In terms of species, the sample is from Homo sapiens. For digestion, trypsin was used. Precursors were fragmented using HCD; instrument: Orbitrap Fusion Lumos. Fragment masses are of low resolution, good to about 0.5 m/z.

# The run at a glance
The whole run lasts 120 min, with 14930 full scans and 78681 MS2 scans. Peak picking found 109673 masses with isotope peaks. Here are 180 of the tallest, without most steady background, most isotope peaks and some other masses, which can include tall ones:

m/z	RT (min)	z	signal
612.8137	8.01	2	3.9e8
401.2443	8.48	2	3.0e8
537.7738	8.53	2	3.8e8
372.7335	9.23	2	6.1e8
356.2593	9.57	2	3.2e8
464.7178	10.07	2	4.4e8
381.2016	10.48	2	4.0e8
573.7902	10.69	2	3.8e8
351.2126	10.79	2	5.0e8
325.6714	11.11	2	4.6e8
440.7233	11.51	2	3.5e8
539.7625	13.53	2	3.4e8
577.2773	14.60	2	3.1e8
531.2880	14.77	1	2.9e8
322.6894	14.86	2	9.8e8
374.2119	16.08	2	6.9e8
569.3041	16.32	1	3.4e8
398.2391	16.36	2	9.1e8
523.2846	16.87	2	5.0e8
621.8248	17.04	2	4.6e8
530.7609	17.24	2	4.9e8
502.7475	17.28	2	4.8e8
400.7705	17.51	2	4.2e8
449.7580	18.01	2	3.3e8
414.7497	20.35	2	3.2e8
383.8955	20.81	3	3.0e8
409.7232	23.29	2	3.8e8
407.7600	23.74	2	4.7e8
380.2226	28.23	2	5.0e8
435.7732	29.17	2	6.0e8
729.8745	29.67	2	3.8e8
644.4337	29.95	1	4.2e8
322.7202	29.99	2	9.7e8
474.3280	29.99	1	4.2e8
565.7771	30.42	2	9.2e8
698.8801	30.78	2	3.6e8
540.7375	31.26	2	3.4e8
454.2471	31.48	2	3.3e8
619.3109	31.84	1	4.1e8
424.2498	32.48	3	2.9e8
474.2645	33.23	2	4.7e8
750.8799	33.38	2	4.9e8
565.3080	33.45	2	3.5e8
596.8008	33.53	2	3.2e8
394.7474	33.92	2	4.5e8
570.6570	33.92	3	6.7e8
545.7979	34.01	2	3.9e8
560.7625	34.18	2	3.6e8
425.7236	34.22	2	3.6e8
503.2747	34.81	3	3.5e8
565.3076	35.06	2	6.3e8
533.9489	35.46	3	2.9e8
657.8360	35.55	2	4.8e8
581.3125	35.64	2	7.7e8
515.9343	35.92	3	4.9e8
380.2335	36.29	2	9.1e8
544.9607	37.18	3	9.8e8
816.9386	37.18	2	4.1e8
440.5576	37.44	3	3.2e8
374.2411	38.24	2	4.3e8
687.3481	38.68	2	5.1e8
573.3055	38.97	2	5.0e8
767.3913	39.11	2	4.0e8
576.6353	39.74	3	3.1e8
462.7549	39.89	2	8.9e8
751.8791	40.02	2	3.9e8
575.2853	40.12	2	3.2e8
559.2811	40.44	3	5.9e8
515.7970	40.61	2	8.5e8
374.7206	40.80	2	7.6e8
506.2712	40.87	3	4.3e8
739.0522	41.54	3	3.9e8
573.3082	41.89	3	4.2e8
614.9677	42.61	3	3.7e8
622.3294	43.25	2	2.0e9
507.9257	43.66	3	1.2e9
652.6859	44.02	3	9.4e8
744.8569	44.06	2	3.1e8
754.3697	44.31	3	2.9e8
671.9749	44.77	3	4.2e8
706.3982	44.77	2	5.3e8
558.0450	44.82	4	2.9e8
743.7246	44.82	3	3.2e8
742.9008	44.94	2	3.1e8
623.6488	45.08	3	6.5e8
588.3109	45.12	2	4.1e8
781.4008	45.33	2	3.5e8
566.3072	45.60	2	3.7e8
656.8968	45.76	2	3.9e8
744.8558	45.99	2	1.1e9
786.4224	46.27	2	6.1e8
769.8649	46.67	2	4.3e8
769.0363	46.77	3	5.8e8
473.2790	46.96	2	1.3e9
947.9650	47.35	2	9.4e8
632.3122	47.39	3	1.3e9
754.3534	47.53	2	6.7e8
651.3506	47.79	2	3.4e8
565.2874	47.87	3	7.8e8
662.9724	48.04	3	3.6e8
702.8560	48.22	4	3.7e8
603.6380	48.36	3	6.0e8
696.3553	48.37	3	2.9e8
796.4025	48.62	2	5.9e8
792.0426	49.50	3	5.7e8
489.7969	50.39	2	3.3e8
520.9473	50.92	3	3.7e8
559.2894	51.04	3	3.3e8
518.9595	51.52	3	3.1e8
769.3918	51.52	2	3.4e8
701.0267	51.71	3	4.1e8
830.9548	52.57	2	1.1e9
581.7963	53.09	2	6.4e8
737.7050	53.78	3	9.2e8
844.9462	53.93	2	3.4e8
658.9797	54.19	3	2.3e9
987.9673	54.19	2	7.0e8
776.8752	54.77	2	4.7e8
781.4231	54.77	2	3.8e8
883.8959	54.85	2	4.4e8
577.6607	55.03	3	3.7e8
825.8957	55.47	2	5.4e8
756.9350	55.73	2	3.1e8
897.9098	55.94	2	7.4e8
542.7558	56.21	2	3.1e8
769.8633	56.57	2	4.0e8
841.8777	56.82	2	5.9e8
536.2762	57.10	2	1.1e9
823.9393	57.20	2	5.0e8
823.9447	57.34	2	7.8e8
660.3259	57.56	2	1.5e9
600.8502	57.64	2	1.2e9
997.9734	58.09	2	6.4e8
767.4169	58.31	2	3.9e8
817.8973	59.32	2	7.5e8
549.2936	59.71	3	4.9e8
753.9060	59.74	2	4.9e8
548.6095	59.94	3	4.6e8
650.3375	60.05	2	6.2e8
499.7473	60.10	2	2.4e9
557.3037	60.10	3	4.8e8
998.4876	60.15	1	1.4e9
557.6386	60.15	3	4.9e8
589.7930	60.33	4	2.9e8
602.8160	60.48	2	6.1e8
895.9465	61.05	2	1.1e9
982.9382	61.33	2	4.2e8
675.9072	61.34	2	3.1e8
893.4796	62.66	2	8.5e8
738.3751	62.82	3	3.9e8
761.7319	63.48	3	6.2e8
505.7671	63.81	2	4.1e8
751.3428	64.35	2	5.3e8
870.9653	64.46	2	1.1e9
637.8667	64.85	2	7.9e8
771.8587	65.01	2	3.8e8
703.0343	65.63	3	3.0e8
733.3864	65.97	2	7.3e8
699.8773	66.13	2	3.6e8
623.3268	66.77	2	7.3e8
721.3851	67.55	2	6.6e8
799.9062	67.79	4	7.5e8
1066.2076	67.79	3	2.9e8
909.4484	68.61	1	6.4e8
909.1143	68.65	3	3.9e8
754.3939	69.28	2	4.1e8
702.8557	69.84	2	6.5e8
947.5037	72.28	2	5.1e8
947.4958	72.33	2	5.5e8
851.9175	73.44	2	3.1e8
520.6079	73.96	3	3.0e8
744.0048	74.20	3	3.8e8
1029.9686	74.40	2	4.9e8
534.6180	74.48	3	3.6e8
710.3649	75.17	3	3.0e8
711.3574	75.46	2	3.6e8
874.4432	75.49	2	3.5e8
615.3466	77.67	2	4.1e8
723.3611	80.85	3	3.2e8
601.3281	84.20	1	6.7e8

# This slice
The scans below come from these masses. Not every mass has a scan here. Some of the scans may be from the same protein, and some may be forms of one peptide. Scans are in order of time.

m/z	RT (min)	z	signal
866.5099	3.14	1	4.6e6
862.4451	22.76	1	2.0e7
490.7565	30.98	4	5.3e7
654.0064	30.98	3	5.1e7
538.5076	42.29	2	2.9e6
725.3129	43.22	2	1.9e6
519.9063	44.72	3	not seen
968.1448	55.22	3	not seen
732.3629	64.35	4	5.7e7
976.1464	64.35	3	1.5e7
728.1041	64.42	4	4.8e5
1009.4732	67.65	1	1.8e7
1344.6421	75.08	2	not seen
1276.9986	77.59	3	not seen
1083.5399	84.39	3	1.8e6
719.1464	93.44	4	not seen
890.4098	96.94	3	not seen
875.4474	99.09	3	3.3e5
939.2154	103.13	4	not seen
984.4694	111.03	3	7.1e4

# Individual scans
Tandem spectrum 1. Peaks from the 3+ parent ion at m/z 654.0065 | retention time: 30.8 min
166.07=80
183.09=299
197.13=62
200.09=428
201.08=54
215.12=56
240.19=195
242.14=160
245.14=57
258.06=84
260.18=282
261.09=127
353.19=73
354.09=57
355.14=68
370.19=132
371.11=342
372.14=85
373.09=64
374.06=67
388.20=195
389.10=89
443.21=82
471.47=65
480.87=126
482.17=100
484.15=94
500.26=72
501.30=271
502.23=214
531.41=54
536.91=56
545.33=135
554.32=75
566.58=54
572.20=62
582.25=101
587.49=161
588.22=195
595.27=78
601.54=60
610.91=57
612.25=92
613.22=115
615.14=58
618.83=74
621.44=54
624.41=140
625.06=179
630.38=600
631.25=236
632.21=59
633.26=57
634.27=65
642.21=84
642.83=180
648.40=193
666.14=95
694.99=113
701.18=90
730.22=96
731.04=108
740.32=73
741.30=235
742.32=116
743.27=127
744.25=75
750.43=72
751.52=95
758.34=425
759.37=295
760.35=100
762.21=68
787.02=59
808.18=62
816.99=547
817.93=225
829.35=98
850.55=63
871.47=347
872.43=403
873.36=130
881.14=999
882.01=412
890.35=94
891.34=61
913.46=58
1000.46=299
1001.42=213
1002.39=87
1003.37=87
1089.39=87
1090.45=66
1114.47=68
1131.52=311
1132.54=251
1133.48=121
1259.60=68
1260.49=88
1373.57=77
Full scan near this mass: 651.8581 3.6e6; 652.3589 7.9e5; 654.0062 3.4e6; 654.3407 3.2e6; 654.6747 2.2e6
Likeliest peptide: AQKDEEKMEIQEIQLK (0.99)
Fragment annotation: [(183.09, "b2-NH3"), (200.09, "b2"), (242.14, "y2-H2O"), (260.18, "y2"), (370.19, "y3-H2O"), (388.20, "y3"), (443.21, "b4"), (480.87, "b8^2"), (501.30, "y4"), (545.33, "b9^2"), (572.20, "b5"), (621.44, "y10-H2O^2"), (630.38, "y5"), (631.25, "y5 M+1"), (694.99, "y11^2"), (701.18, "b6"), (730.22, "b12^2"), (740.32, "y6-H2O"), (750.43, "y12-H2O^2"), (758.34, "y6"), (787.02, "b13^2"), (816.99, "y13^2"), (829.35, "b7"), (871.47, "y7"), (881.14, "y14^2"), (1000.46, "y8"), (1001.42, "y8 M+1"), (1089.39, "b9"), (1090.45, "b9 M+1"), (1131.52, "y9"), (1132.54, "y9 M+1"), (1259.60, "y10")]

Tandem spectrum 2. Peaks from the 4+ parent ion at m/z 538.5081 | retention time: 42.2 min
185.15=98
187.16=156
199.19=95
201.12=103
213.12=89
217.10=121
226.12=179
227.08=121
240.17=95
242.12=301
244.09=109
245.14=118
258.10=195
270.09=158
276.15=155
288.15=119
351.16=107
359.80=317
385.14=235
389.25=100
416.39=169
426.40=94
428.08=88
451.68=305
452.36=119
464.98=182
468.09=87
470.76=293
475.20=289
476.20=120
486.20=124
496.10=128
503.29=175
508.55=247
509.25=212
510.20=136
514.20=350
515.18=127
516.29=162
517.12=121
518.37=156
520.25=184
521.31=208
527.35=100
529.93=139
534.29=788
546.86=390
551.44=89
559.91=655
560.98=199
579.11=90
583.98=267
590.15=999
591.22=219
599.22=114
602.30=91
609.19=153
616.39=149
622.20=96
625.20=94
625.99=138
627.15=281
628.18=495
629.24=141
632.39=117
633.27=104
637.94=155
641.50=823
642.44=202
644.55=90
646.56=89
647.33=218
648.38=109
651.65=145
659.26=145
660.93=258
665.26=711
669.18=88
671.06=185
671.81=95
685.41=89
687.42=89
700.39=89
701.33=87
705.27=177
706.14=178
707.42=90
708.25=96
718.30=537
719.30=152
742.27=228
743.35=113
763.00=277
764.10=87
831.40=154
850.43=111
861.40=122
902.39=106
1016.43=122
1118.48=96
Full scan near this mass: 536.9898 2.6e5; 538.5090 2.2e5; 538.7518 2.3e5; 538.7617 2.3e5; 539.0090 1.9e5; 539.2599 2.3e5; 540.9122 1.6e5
Likeliest peptide: no peptide assigned

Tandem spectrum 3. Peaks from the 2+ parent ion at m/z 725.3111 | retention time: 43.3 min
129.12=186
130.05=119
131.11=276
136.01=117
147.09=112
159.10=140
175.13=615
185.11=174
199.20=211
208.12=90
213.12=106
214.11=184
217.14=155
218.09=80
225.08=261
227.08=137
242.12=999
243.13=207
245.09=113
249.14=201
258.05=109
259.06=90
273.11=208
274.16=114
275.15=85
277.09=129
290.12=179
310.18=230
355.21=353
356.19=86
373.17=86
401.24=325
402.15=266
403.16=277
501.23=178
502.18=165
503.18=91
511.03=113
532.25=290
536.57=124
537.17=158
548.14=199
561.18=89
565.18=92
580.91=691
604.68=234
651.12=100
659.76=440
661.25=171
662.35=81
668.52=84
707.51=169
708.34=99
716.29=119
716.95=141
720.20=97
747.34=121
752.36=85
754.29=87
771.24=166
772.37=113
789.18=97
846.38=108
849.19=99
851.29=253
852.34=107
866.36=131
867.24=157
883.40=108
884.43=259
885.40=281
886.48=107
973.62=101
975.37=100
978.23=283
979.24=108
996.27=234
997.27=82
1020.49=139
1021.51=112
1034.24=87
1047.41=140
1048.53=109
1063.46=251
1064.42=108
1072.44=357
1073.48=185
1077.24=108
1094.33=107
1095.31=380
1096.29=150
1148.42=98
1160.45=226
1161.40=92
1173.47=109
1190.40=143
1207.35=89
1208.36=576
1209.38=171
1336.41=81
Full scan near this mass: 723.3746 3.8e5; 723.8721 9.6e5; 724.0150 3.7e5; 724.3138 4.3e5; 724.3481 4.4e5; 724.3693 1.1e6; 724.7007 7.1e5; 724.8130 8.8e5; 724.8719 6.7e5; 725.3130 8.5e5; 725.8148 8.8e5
Likeliest peptide: EEDTGQEEGGSRR (0.40); else anything else (0.60)
Fragment annotation: [(175.13, "y1"), (401.24, "y3-NH3"), (532.25, "y5 or b5"), (661.25, "y6"), (662.35, "y6 M+1"), (716.29, "precursor-H2O^2"), (771.24, "b7-H2O"), (789.18, "b7"), (975.37, "b9 or y9")]

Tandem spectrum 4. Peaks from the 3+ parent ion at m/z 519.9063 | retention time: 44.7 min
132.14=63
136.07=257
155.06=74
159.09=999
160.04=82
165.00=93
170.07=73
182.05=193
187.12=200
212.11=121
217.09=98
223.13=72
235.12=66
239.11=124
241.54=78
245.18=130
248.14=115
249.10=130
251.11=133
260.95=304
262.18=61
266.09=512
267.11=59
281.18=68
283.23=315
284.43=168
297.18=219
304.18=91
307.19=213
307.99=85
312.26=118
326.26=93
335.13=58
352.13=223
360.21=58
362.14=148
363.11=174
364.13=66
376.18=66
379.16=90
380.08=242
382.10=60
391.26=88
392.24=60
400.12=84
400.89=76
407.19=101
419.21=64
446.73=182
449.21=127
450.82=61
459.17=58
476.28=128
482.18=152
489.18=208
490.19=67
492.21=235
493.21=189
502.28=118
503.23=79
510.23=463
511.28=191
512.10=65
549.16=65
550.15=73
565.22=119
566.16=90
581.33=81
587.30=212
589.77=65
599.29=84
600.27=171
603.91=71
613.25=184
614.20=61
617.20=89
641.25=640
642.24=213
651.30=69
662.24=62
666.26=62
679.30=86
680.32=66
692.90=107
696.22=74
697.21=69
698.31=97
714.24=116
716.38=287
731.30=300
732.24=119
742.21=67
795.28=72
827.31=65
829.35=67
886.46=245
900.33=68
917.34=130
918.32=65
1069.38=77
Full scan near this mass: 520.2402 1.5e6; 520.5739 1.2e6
Likeliest peptide: AGHPFMWNQHLGY (0.99)
Fragment annotation: [(136.07, "Imm-Y"), (159.09, "Imm-W"), (182.05, "y1"), (239.11, "y2"), (245.18, "y4^2"), (266.09, "b3"), (312.26, "b6-H2O^2"), (352.13, "y3"), (363.11, "b4"), (459.17, "y7^2"), (482.18, "a5"), (489.18, "y4"), (490.19, "y4 M+1"), (492.21, "b5-H2O"), (510.23, "b5"), (511.28, "b5 M+1"), (599.29, "y5-H2O"), (600.27, "y5-NH3"), (603.91, "b10^2"), (617.20, "y5"), (641.25, "b6"), (642.24, "b6 M+1"), (651.30, "b11-H2O^2"), (714.24, "y6-NH3"), (731.30, "y6"), (732.24, "y6 M+1"), (827.31, "b7"), (900.33, "y7-NH3"), (917.34, "y7"), (918.32, "y7 M+1"), (1069.38, "b9")]

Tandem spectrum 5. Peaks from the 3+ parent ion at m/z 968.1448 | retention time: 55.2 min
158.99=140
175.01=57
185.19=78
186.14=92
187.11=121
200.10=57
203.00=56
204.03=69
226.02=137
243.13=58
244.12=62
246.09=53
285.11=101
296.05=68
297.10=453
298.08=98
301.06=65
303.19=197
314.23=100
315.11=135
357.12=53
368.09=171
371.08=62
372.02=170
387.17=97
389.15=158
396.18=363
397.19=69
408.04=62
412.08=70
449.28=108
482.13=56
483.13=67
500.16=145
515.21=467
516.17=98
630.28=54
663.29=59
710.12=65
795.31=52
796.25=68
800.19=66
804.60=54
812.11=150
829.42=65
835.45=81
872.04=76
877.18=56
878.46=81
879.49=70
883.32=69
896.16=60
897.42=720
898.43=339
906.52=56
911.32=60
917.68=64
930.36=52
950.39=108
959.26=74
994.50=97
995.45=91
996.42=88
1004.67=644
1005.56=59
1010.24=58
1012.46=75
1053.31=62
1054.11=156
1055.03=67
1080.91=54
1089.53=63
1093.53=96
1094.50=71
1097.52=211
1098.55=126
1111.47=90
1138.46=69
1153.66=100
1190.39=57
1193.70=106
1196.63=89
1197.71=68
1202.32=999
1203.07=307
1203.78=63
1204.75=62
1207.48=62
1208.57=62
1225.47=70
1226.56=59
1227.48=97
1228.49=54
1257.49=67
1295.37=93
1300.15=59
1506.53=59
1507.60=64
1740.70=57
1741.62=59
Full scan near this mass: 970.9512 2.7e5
Likeliest peptide: DAQGQPQAVPVAGDENEVTVPGLDPDRK (0.99)
Fragment annotation: [(158.99, "a2"), (187.11, "b2"), (285.11, "y2-H2O"), (297.10, "b3-H2O"), (303.19, "y2"), (315.11, "b3"), (372.02, "b4"), (449.28, "y8^2"), (482.13, "b5-H2O"), (483.13, "b5-NH3"), (500.16, "b5"), (515.21, "y4"), (516.17, "y4 M+1"), (630.28, "y5"), (663.29, "y12^2"), (796.25, "b8"), (897.42, "y8"), (898.43, "y8 M+1"), (906.52, "y17^2"), (994.50, "b20-H2O^2"), (1004.67, "y19^2"), (1054.11, "y20^2"), (1089.53, "y21^2"), (1097.52, "y10"), (1098.55, "y10 M+1"), (1153.66, "y22^2"), (1196.63, "y11"), (1197.71, "y11 M+1"), (1202.32, "y23^2"), (1740.70, "y16"), (1741.62, "y16 M+1")]

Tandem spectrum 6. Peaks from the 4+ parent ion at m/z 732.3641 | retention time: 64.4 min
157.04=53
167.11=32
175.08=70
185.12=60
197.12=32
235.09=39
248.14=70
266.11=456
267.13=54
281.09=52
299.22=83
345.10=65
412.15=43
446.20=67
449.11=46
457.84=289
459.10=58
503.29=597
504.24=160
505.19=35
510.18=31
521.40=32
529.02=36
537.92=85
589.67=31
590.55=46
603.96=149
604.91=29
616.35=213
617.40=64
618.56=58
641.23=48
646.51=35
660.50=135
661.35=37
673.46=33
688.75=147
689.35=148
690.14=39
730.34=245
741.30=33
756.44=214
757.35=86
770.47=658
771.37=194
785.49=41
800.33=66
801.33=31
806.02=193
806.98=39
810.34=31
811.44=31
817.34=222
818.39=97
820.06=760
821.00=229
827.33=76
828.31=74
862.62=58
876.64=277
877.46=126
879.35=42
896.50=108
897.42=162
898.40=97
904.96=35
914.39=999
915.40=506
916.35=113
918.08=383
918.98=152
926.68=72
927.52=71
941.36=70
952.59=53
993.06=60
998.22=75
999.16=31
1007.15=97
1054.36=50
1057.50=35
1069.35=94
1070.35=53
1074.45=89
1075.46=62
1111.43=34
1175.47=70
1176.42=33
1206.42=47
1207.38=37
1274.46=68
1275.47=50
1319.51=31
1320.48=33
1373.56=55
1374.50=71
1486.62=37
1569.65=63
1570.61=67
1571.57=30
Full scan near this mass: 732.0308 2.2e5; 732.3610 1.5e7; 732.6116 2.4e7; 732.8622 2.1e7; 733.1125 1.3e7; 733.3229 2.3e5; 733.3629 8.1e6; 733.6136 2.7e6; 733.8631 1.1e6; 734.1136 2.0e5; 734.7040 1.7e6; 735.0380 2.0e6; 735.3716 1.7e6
Against scan 4, the neutral mass is about 1368.73 Da heavier. Shared peaks include scan 4's b3, b5, b6, b7, b9 and b10^2.
Likeliest peptide: AGHPFMWNQHLGYVLTC[Carbamidomethyl]PSNLGTGLR (0.99)
Fragment annotation: [(157.04, "y1-H2O"), (175.08, "y1"), (248.14, "b3-H2O"), (266.11, "b3"), (446.20, "y4"), (457.84, "y9^2"), (503.29, "y5"), (504.24, "y5 M+1"), (510.18, "b5"), (537.92, "y10^2"), (603.96, "b10^2"), (616.35, "y6"), (617.40, "y6 M+1"), (641.23, "b6"), (660.50, "b11^2"), (688.75, "b12^2"), (730.34, "y7"), (770.47, "b13^2"), (817.34, "y8"), (818.39, "y8 M+1"), (820.06, "b14^2"), (827.33, "b7"), (876.64, "b15^2"), (896.50, "y9-H2O"), (897.42, "y9-NH3"), (898.40, "y9-NH3 M+1"), (914.39, "y9"), (915.40, "y9 M+1"), (918.08, "b25^3 or b16-H2O^2"), (941.36, "b8"), (1007.15, "b17^2"), (1057.50, "y10-NH3"), (1069.35, "b9"), (1070.35, "b9 M+1"), (1074.45, "y10"), (1075.46, "y10 M+1"), (1175.47, "y11"), (1176.42, "y11 M+1"), (1206.42, "b10"), (1207.38, "b10 M+1"), (1319.51, "b11")]

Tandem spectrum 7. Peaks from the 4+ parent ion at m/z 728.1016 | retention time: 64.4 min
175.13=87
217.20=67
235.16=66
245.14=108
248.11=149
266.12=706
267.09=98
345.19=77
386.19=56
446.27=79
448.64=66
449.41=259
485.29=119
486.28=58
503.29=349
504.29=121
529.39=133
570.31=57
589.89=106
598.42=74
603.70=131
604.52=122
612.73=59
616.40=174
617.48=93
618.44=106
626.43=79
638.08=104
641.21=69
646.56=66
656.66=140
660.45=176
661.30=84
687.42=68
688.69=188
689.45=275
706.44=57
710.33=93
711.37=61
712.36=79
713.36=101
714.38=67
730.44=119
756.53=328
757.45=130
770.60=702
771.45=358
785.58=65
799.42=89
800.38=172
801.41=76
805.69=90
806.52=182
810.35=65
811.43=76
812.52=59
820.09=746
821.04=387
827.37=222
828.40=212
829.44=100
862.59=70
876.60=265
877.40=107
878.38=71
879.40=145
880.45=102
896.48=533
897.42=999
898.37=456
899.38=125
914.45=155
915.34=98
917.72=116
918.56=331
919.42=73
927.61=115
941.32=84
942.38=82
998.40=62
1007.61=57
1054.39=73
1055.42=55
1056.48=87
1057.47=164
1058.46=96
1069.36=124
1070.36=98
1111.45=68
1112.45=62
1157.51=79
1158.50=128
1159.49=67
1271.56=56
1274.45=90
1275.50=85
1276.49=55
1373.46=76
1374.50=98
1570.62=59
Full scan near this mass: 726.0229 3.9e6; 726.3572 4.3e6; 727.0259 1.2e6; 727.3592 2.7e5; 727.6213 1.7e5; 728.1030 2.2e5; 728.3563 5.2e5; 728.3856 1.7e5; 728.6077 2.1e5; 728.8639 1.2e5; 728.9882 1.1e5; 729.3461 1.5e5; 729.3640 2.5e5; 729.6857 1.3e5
Relative to scan 6, the neutral mass is about 17.05 Da lighter. Recurring here: that scan's b11^2, b13^2, b14^2, b15^2, y1, y4, y5 and y6. Moved by the same mass, divided by the ion's charge: that scan's y7 to 713.36, y8 to 800.38, y9 to 897.42, y9^2 to 449.41, y10 to 1057.47.
Likeliest peptide: AGHPFMWNQHLGYVLTC[Carbamidomethyl]PSN[Ammonia-loss]LGTGLR (0.65); else anything else (0.35)
Fragment annotation: [(175.13, "y1"), (248.11, "b3-H2O"), (266.12, "b3"), (446.27, "y4"), (449.41, "y9^2"), (485.29, "y5-H2O"), (503.29, "y5"), (504.29, "y5 M+1"), (529.39, "y10^2"), (598.42, "y6-H2O"), (603.70, "b10^2"), (616.40, "y6"), (617.48, "y6 M+1"), (618.44, "b16^3"), (641.21, "b6"), (660.45, "b11^2"), (713.36, "y7"), (770.60, "b13^2"), (800.38, "y8"), (801.41, "y8 M+1"), (820.09, "b14^2"), (827.37, "b7"), (876.60, "b15^2"), (879.40, "y9-H2O"), (897.42, "y9"), (898.37, "y9 M+1"), (941.32, "b8"), (1057.47, "y10"), (1058.46, "y10 M+1"), (1069.36, "b9"), (1070.36, "b9 M+1"), (1158.50, "y11"), (1159.49, "y11 M+1"), (1271.56, "y12")]

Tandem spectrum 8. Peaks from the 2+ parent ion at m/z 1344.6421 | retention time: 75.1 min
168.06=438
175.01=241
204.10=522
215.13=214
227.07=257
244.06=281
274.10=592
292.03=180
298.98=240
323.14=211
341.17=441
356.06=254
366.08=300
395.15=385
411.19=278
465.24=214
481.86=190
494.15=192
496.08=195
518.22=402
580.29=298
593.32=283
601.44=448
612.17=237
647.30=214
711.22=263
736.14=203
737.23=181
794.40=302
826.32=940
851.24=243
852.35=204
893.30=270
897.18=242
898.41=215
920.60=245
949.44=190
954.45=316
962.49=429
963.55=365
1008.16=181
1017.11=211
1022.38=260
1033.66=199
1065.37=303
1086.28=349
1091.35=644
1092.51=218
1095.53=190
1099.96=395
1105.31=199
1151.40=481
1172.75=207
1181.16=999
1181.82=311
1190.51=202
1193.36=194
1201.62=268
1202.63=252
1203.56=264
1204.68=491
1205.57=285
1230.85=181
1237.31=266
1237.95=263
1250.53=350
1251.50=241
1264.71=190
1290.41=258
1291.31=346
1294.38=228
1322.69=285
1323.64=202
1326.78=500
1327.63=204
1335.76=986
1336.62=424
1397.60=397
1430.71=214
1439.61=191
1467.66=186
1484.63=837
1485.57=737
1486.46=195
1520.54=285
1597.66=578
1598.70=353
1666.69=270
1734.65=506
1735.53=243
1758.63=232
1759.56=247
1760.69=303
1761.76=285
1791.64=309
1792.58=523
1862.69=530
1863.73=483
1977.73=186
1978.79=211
Likeliest peptide: TLLHDMDAGHLSFVEEVFENQTR (0.99)
Fragment annotation: [(175.01, "y1"), (215.13, "b2"), (465.24, "b4"), (518.22, "y4"), (580.29, "b5"), (647.30, "y5"), (711.22, "b6"), (794.40, "y6"), (826.32, "b7"), (893.30, "y7"), (897.18, "b8"), (954.45, "b9"), (1022.38, "y8"), (1091.35, "b10"), (1092.51, "b10 M+1"), (1151.40, "y9"), (1181.16, "y20^2"), (1237.95, "y21^2"), (1250.53, "y10"), (1251.50, "y10 M+1"), (1335.76, "precursor-H2O^2"), (1397.60, "y11"), (1467.66, "y12-NH3"), (1484.63, "y12"), (1485.57, "y12 M+1"), (1597.66, "y13"), (1598.70, "y13 M+1"), (1666.69, "b15"), (1734.65, "y14"), (1735.53, "y14 M+1"), (1791.64, "y15"), (1862.69, "y16"), (1863.73, "y16 M+1"), (1977.73, "y17"), (1978.79, "y17 M+1")]

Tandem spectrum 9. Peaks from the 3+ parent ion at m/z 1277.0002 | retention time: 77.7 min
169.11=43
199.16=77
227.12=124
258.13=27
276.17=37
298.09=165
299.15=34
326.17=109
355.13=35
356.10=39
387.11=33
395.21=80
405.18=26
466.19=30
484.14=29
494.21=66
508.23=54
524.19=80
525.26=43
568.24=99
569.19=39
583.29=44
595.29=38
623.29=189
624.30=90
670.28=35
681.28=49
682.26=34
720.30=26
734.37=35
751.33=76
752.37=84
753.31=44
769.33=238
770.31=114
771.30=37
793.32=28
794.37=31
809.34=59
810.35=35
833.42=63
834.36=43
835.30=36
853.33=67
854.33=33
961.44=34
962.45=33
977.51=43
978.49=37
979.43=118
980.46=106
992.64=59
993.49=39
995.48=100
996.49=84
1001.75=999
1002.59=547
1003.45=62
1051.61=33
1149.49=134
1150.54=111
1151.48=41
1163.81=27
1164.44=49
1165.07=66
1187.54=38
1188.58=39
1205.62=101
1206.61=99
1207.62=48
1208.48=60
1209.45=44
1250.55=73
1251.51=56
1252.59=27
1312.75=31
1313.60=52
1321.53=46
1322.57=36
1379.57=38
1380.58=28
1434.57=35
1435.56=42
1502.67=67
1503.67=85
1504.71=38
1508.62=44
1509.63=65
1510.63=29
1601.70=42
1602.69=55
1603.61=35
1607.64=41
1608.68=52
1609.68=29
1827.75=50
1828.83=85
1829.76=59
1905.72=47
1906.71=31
Likeliest peptide: IIPEKEVSVPIPAEPEVPPAEVEETPEEIIYEEK (0.90)
Fragment annotation: [(199.16, "a2"), (227.12, "b2"), (258.13, "y2-H2O"), (276.17, "y2"), (387.11, "y3-H2O"), (405.18, "y3"), (568.24, "y4"), (569.19, "y4 M+1"), (681.28, "y5"), (752.37, "b14^2"), (794.37, "y6"), (809.34, "b7"), (810.35, "b7 M+1"), (977.51, "b9-H2O"), (995.48, "b9"), (1001.75, "y17^2"), (1149.49, "y9"), (1150.54, "y9 M+1"), (1188.58, "b11-NH3"), (1205.62, "b11"), (1250.55, "y10"), (1251.51, "y10 M+1"), (1312.75, "y23^2"), (1379.57, "y11"), (1380.58, "y11 M+1"), (1508.62, "y12"), (1607.64, "y13"), (1608.68, "y13 M+1")]

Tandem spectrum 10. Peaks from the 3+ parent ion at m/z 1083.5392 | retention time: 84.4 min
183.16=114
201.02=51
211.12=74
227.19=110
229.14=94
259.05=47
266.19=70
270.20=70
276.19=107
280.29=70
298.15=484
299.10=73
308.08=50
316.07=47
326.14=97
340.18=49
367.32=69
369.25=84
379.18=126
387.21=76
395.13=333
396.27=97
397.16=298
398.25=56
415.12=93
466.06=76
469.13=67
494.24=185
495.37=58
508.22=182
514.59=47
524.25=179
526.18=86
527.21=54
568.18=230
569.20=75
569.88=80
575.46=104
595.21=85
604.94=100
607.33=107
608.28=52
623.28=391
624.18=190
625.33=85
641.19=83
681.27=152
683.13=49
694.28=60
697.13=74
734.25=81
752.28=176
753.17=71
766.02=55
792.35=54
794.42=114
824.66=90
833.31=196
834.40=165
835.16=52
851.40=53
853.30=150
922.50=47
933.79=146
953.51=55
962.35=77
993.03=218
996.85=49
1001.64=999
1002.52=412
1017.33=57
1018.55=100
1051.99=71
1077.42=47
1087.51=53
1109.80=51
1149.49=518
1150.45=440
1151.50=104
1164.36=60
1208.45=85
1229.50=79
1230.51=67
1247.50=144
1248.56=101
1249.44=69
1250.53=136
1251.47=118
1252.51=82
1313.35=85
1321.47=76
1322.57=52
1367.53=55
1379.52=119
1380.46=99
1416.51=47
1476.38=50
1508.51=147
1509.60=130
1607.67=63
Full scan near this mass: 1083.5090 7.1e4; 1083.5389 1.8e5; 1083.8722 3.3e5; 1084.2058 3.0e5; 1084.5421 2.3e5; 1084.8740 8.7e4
Relative to scan 9, the neutral mass is about 580.38 Da lighter. The peaks in common include scan 9's y5, y6, y9, y10, y11, y12, y13 and y17^2. Shifted by that mass: scan 9's b7 to 229.14 (b2 here), b9 to 415.12 (b4 here).
Likeliest peptide: EVSVPIPAEPEVPPAEVEETPEEIIYEEK (0.90); else EVSVPIPEAPEVPPAEVEETPEEIIYEEK (0.10)
Fragment annotation, taking the likeliest candidate: [(201.02, "a2"), (211.12, "b2-H2O"), (229.14, "b2"), (259.05, "y2-NH3"), (276.19, "y2"), (298.15, "b3-H2O"), (316.07, "b3"), (397.16, "b4-H2O or b8^2"), (415.12, "b4"), (494.24, "b5-H2O"), (495.37, "b5-H2O M+1"), (568.18, "y4"), (569.20, "y4 M+1"), (575.46, "y9^2"), (607.33, "b6-H2O"), (608.28, "b6-H2O M+1"), (681.27, "y5"), (794.42, "y6"), (922.50, "b9"), (1001.64, "y17^2"), (1149.49, "y9"), (1150.45, "y9 M+1"), (1229.50, "b12-H2O"), (1230.51, "b12-H2O M+1"), (1247.50, "b12"), (1248.56, "b12 M+1"), (1250.53, "y10"), (1251.47, "y10 M+1"), (1379.52, "y11"), (1380.46, "y11 M+1"), (1508.51, "y12"), (1509.60, "y12 M+1"), (1607.67, "y13")]

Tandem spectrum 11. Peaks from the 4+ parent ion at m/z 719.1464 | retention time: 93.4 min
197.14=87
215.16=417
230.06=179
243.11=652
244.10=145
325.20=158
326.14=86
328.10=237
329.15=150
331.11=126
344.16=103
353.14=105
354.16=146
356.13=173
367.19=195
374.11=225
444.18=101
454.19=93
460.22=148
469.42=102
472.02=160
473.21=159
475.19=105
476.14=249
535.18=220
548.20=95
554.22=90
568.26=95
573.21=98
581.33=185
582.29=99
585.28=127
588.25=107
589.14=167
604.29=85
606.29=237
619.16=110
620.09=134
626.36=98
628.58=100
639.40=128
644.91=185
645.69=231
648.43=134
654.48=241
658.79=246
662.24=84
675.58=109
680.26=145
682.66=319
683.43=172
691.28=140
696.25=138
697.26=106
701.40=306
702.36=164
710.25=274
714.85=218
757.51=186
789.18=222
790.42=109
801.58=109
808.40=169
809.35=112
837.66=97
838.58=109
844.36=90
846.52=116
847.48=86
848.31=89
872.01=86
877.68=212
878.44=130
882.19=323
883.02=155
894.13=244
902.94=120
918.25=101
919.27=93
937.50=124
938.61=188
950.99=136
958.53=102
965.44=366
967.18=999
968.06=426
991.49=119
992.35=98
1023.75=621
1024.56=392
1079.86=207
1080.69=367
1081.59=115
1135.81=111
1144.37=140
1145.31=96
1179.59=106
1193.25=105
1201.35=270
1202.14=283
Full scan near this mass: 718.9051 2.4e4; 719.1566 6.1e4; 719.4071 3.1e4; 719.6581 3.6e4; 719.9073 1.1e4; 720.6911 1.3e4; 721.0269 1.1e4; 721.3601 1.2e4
Likeliest peptide: IETQNQLLGIADRLEAGLEQVHLALK with an M+1 precursor (0.55); else IETQNQ[Deamidated]LLGIADRLEAGLEQVHLALK (0.15); else IETQN[Deamidated]QLLGIADRLEAGLEQVHLALK (0.10); else anything else (0.20)
Fragment annotation, taking the likeliest candidate: [(215.16, "a2"), (243.11, "b2"), (331.11, "y3"), (344.16, "b3"), (454.19, "b4-H2O"), (568.26, "b5-H2O"), (581.33, "y5"), (680.26, "y6"), (789.18, "y14^2"), (808.40, "y7"), (809.35, "y7 M+1"), (846.52, "y15^2"), (882.19, "y16^2"), (937.50, "y8"), (938.61, "y17^2"), (967.18, "y18^2"), (1023.75, "y19^2"), (1144.37, "y21^2"), (1201.35, "y22^2")]

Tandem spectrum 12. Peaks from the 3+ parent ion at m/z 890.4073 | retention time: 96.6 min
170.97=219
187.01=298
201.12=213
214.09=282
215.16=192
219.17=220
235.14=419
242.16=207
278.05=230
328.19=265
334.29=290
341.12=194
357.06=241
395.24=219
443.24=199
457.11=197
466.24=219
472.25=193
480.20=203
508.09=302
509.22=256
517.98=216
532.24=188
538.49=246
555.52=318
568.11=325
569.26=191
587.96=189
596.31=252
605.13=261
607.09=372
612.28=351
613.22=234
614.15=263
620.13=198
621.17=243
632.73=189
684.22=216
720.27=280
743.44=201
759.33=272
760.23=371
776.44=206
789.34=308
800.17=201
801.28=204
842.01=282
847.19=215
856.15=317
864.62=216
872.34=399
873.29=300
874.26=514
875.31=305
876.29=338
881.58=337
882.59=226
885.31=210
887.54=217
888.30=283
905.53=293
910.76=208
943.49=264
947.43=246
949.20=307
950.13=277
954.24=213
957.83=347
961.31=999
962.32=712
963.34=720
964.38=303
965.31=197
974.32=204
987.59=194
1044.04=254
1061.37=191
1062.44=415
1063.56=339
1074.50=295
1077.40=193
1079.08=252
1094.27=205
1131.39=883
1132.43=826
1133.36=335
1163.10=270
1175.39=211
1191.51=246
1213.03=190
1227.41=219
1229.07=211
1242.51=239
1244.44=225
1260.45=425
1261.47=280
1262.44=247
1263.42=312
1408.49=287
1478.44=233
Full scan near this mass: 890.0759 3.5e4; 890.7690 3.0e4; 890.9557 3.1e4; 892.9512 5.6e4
Likeliest peptide: VYDTQLENVEAFEGLSDFCNTFK (0.99)
Fragment annotation: [(235.14, "a2"), (395.24, "y3"), (509.22, "y4"), (607.09, "b5"), (612.28, "y5"), (720.27, "b6"), (759.33, "y6"), (789.34, "b14-H2O^2"), (874.26, "y7"), (875.31, "y7 M+1"), (910.76, "y16^2"), (961.31, "y8"), (962.32, "y8 M+1"), (963.34, "b8"), (964.38, "b8 M+1"), (1062.44, "b9"), (1063.56, "b9 M+1"), (1074.50, "y9"), (1131.39, "y10"), (1191.51, "b10"), (1260.45, "y11"), (1261.47, "y11 M+1")]

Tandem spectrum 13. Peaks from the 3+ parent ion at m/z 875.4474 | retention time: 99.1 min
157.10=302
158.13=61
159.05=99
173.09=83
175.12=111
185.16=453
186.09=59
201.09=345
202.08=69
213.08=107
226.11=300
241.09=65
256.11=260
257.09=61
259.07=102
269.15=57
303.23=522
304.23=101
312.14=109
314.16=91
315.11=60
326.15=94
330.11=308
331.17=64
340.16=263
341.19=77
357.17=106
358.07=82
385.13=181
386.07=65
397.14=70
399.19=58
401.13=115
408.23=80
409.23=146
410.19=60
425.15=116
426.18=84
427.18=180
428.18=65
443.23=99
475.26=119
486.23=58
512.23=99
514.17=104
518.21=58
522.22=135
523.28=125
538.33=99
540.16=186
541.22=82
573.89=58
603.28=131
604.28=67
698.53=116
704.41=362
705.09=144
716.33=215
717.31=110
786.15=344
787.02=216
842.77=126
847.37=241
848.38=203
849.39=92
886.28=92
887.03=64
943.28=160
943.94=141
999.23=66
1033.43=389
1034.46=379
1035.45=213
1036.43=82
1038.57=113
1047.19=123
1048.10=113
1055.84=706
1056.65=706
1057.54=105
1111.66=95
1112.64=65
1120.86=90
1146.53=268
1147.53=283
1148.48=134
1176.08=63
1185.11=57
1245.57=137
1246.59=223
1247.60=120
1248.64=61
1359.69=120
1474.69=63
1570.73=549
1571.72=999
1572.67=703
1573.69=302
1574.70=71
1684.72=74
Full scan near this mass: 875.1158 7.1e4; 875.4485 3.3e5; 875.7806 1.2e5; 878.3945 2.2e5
Likeliest peptide: ALAEEPQNSLPDIVIWMLQ[Deamidated]GDKR (0.60); else anything else (0.40)
Fragment annotation: [(157.10, "a2 or y1-H2O"), (159.05, "Imm-W"), (175.12, "y1"), (185.16, "b2"), (256.11, "b3"), (303.23, "y2"), (357.17, "a4"), (385.13, "b4"), (386.07, "b4 M+1"), (401.13, "y3-NH3"), (427.18, "b8^2"), (475.26, "y4"), (514.17, "b5"), (704.41, "y18^3"), (717.31, "y6"), (786.15, "y13^2"), (842.77, "y14^2"), (848.38, "y7"), (849.39, "y7 M+1"), (886.28, "y15^2"), (943.94, "y16^2"), (1034.46, "y8"), (1047.19, "y18-H2O^2"), (1055.84, "y18^2"), (1111.66, "y19-H2O^2"), (1120.86, "y19^2"), (1147.53, "y9"), (1148.48, "y9 M+1"), (1176.08, "y20-H2O^2"), (1185.11, "y20^2"), (1246.59, "y10"), (1247.60, "y10 M+1"), (1359.69, "y11"), (1474.69, "y12"), (1571.72, "y13"), (1572.67, "y13 M+1"), (1684.72, "y14")]

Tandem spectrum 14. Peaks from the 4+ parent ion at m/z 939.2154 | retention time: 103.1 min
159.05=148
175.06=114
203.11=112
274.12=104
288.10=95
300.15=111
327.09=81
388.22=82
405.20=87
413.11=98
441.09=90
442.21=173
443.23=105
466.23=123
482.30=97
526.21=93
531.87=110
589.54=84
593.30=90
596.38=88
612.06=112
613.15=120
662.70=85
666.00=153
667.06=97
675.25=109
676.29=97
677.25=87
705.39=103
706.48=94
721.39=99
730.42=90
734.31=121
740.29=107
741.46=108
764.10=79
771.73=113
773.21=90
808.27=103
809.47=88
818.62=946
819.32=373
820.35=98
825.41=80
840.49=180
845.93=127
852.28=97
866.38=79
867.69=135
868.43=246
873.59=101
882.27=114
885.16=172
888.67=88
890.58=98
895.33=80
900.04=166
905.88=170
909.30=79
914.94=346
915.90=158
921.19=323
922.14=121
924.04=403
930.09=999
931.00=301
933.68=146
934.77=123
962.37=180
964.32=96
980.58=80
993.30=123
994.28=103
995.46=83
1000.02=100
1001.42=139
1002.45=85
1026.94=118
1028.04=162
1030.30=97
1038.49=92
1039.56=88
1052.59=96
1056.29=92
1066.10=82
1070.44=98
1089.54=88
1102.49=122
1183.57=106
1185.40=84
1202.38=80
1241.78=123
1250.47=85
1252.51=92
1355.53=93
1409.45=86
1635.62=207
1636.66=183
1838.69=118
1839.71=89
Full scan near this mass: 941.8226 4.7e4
Likeliest peptide: LGELTVTDATPDSLSLSWMVPEGQFDHFLVQYR with an M+2 precursor (0.90)
Fragment annotation: [(159.05, "Imm-W"), (175.06, "y1"), (300.15, "b3"), (413.11, "b4"), (466.23, "y3"), (613.15, "b6"), (705.39, "y11^2"), (808.27, "y6-NH3"), (825.41, "y6"), (882.27, "b9-H2O"), (962.37, "y7"), (1001.42, "b10"), (1002.45, "b10 M+1"), (1070.44, "a11 or y17^2"), (1409.45, "y11"), (1635.62, "y13"), (1636.66, "y13 M+1")]

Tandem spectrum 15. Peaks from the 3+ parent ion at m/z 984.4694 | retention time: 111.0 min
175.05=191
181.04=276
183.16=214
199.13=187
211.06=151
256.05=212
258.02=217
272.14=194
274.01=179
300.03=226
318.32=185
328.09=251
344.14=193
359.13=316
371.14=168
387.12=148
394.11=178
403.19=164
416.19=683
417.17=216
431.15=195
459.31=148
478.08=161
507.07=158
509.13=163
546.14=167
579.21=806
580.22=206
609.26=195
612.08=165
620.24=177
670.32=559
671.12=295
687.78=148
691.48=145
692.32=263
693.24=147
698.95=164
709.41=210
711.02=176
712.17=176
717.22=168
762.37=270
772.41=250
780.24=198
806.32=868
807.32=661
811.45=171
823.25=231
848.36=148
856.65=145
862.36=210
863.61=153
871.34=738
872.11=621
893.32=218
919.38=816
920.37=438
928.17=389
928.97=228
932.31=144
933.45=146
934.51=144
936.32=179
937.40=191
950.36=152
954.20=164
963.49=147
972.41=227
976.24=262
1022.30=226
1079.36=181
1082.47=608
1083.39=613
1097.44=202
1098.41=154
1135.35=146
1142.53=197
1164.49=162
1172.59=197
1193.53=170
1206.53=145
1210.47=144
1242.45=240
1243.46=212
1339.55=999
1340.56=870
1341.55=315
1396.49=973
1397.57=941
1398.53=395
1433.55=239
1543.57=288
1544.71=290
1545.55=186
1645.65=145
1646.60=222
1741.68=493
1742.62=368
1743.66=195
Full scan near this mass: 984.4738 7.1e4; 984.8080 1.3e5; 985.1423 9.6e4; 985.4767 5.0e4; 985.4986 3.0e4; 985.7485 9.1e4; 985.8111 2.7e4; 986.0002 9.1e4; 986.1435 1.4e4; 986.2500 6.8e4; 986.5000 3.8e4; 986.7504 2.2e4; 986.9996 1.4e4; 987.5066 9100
Likeliest peptide: ASDLDDYLGFLPTFGPC[Carbamidomethyl]YINLYGSPR (0.99)
Fragment annotation: [(175.05, "y1"), (256.05, "b3-H2O"), (272.14, "y2"), (274.01, "b3"), (359.13, "y3"), (387.12, "b4"), (416.19, "y4"), (417.17, "y4 M+1"), (579.21, "y5"), (580.22, "y5 M+1"), (670.32, "y11^2"), (692.32, "y6"), (693.24, "y6 M+1"), (698.95, "y12^2"), (772.41, "y13^2"), (780.24, "b7"), (806.32, "y7"), (871.34, "y15^2"), (893.32, "b8"), (919.38, "y8"), (920.37, "y8 M+1"), (928.17, "y16^2"), (932.31, "b9-H2O"), (950.36, "b9"), (1079.36, "b10-H2O"), (1082.47, "y9"), (1097.44, "b10"), (1098.41, "b10 M+1"), (1210.47, "b11"), (1242.45, "y10"), (1243.46, "y10 M+1"), (1339.55, "y11"), (1396.49, "y12"), (1397.57, "y12 M+1"), (1543.57, "y13"), (1544.71, "y13 M+1"), (1741.68, "y15"), (1742.62, "y15 M+1")]

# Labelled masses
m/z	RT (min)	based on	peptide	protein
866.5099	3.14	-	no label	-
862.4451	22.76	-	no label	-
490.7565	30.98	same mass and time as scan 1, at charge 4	AQKDEEKMEIQEIQLK	TPM1
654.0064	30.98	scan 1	AQKDEEKMEIQEIQLK	TPM1
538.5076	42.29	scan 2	no label	-
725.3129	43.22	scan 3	EEDTGQEEGGSRR (only a guess)	HUWE1, if the peptide is right
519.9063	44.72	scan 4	AGHPFMWNQHLGY	CKM
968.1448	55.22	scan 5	DAQGQPQAVPVAGDENEVTVPGLDPDRK	TNXB
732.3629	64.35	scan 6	AGHPFMWNQHLGYVLTC[Carbamidomethyl]PSNLGTGLR	CKM
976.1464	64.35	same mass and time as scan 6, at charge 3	AGHPFMWNQHLGYVLTC[Carbamidomethyl]PSNLGTGLR	CKM
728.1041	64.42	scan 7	AGHPFMWNQHLGYVLTC[Carbamidomethyl]PSN[Ammonia-loss]LGTGLR (uncertain)	CKM, if the peptide is right
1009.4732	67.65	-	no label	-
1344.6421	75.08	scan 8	TLLHDMDAGHLSFVEEVFENQTR	DYSF
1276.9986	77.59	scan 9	IIPEKEVSVPIPAEPEVPPAEVEETPEEIIYEEK	TTN
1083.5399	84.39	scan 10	EVSVPIPAEPEVPPAEVEETPEEIIYEEK	TTN
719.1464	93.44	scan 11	IETQNQLLGIADRLEAGLEQVHLALK with an M+1 precursor (uncertain)	DYSF, if the peptide is right
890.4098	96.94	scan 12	VYDTQLENVEAFEGLSDFCNTFK	DYSF
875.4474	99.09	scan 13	ALAEEPQNSLPDIVIWMLQ[Deamidated]GDKR (uncertain)	DYSF, if the peptide is right
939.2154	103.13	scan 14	LGELTVTDATPDSLSLSWMVPEGQFDHFLVQYR with an M+2 precursor	TNXB
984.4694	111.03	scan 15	ASDLDDYLGFLPTFGPC[Carbamidomethyl]YINLYGSPR	DYSF

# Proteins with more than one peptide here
- Scans 4 and 6: 2 peptides of Creatine kinase M-type (CKM, P06732). These scans cover residues 267-292 of its 381 residues. Scan 7 may belong here too.
- Scans 5 and 14: 2 peptides of Tenascin-X (TNXB, P22105). These scans cover residues 1297-1324 and 2847-2879 of its 4244 residues.
- Scans 8, 12 and 15: 3 peptides of Dysferlin (DYSF, O75923). These scans cover residues 505-530, 937-959 and 1504-1526 of its 2080 residues. Scans 11 and 13 may belong here too.
- Scans 9 and 10: 2 peptides of Isoform 12 of Titin (TTN, Q8WZ42-12). These scans cover residues 13360-13393 of its 35991 residues.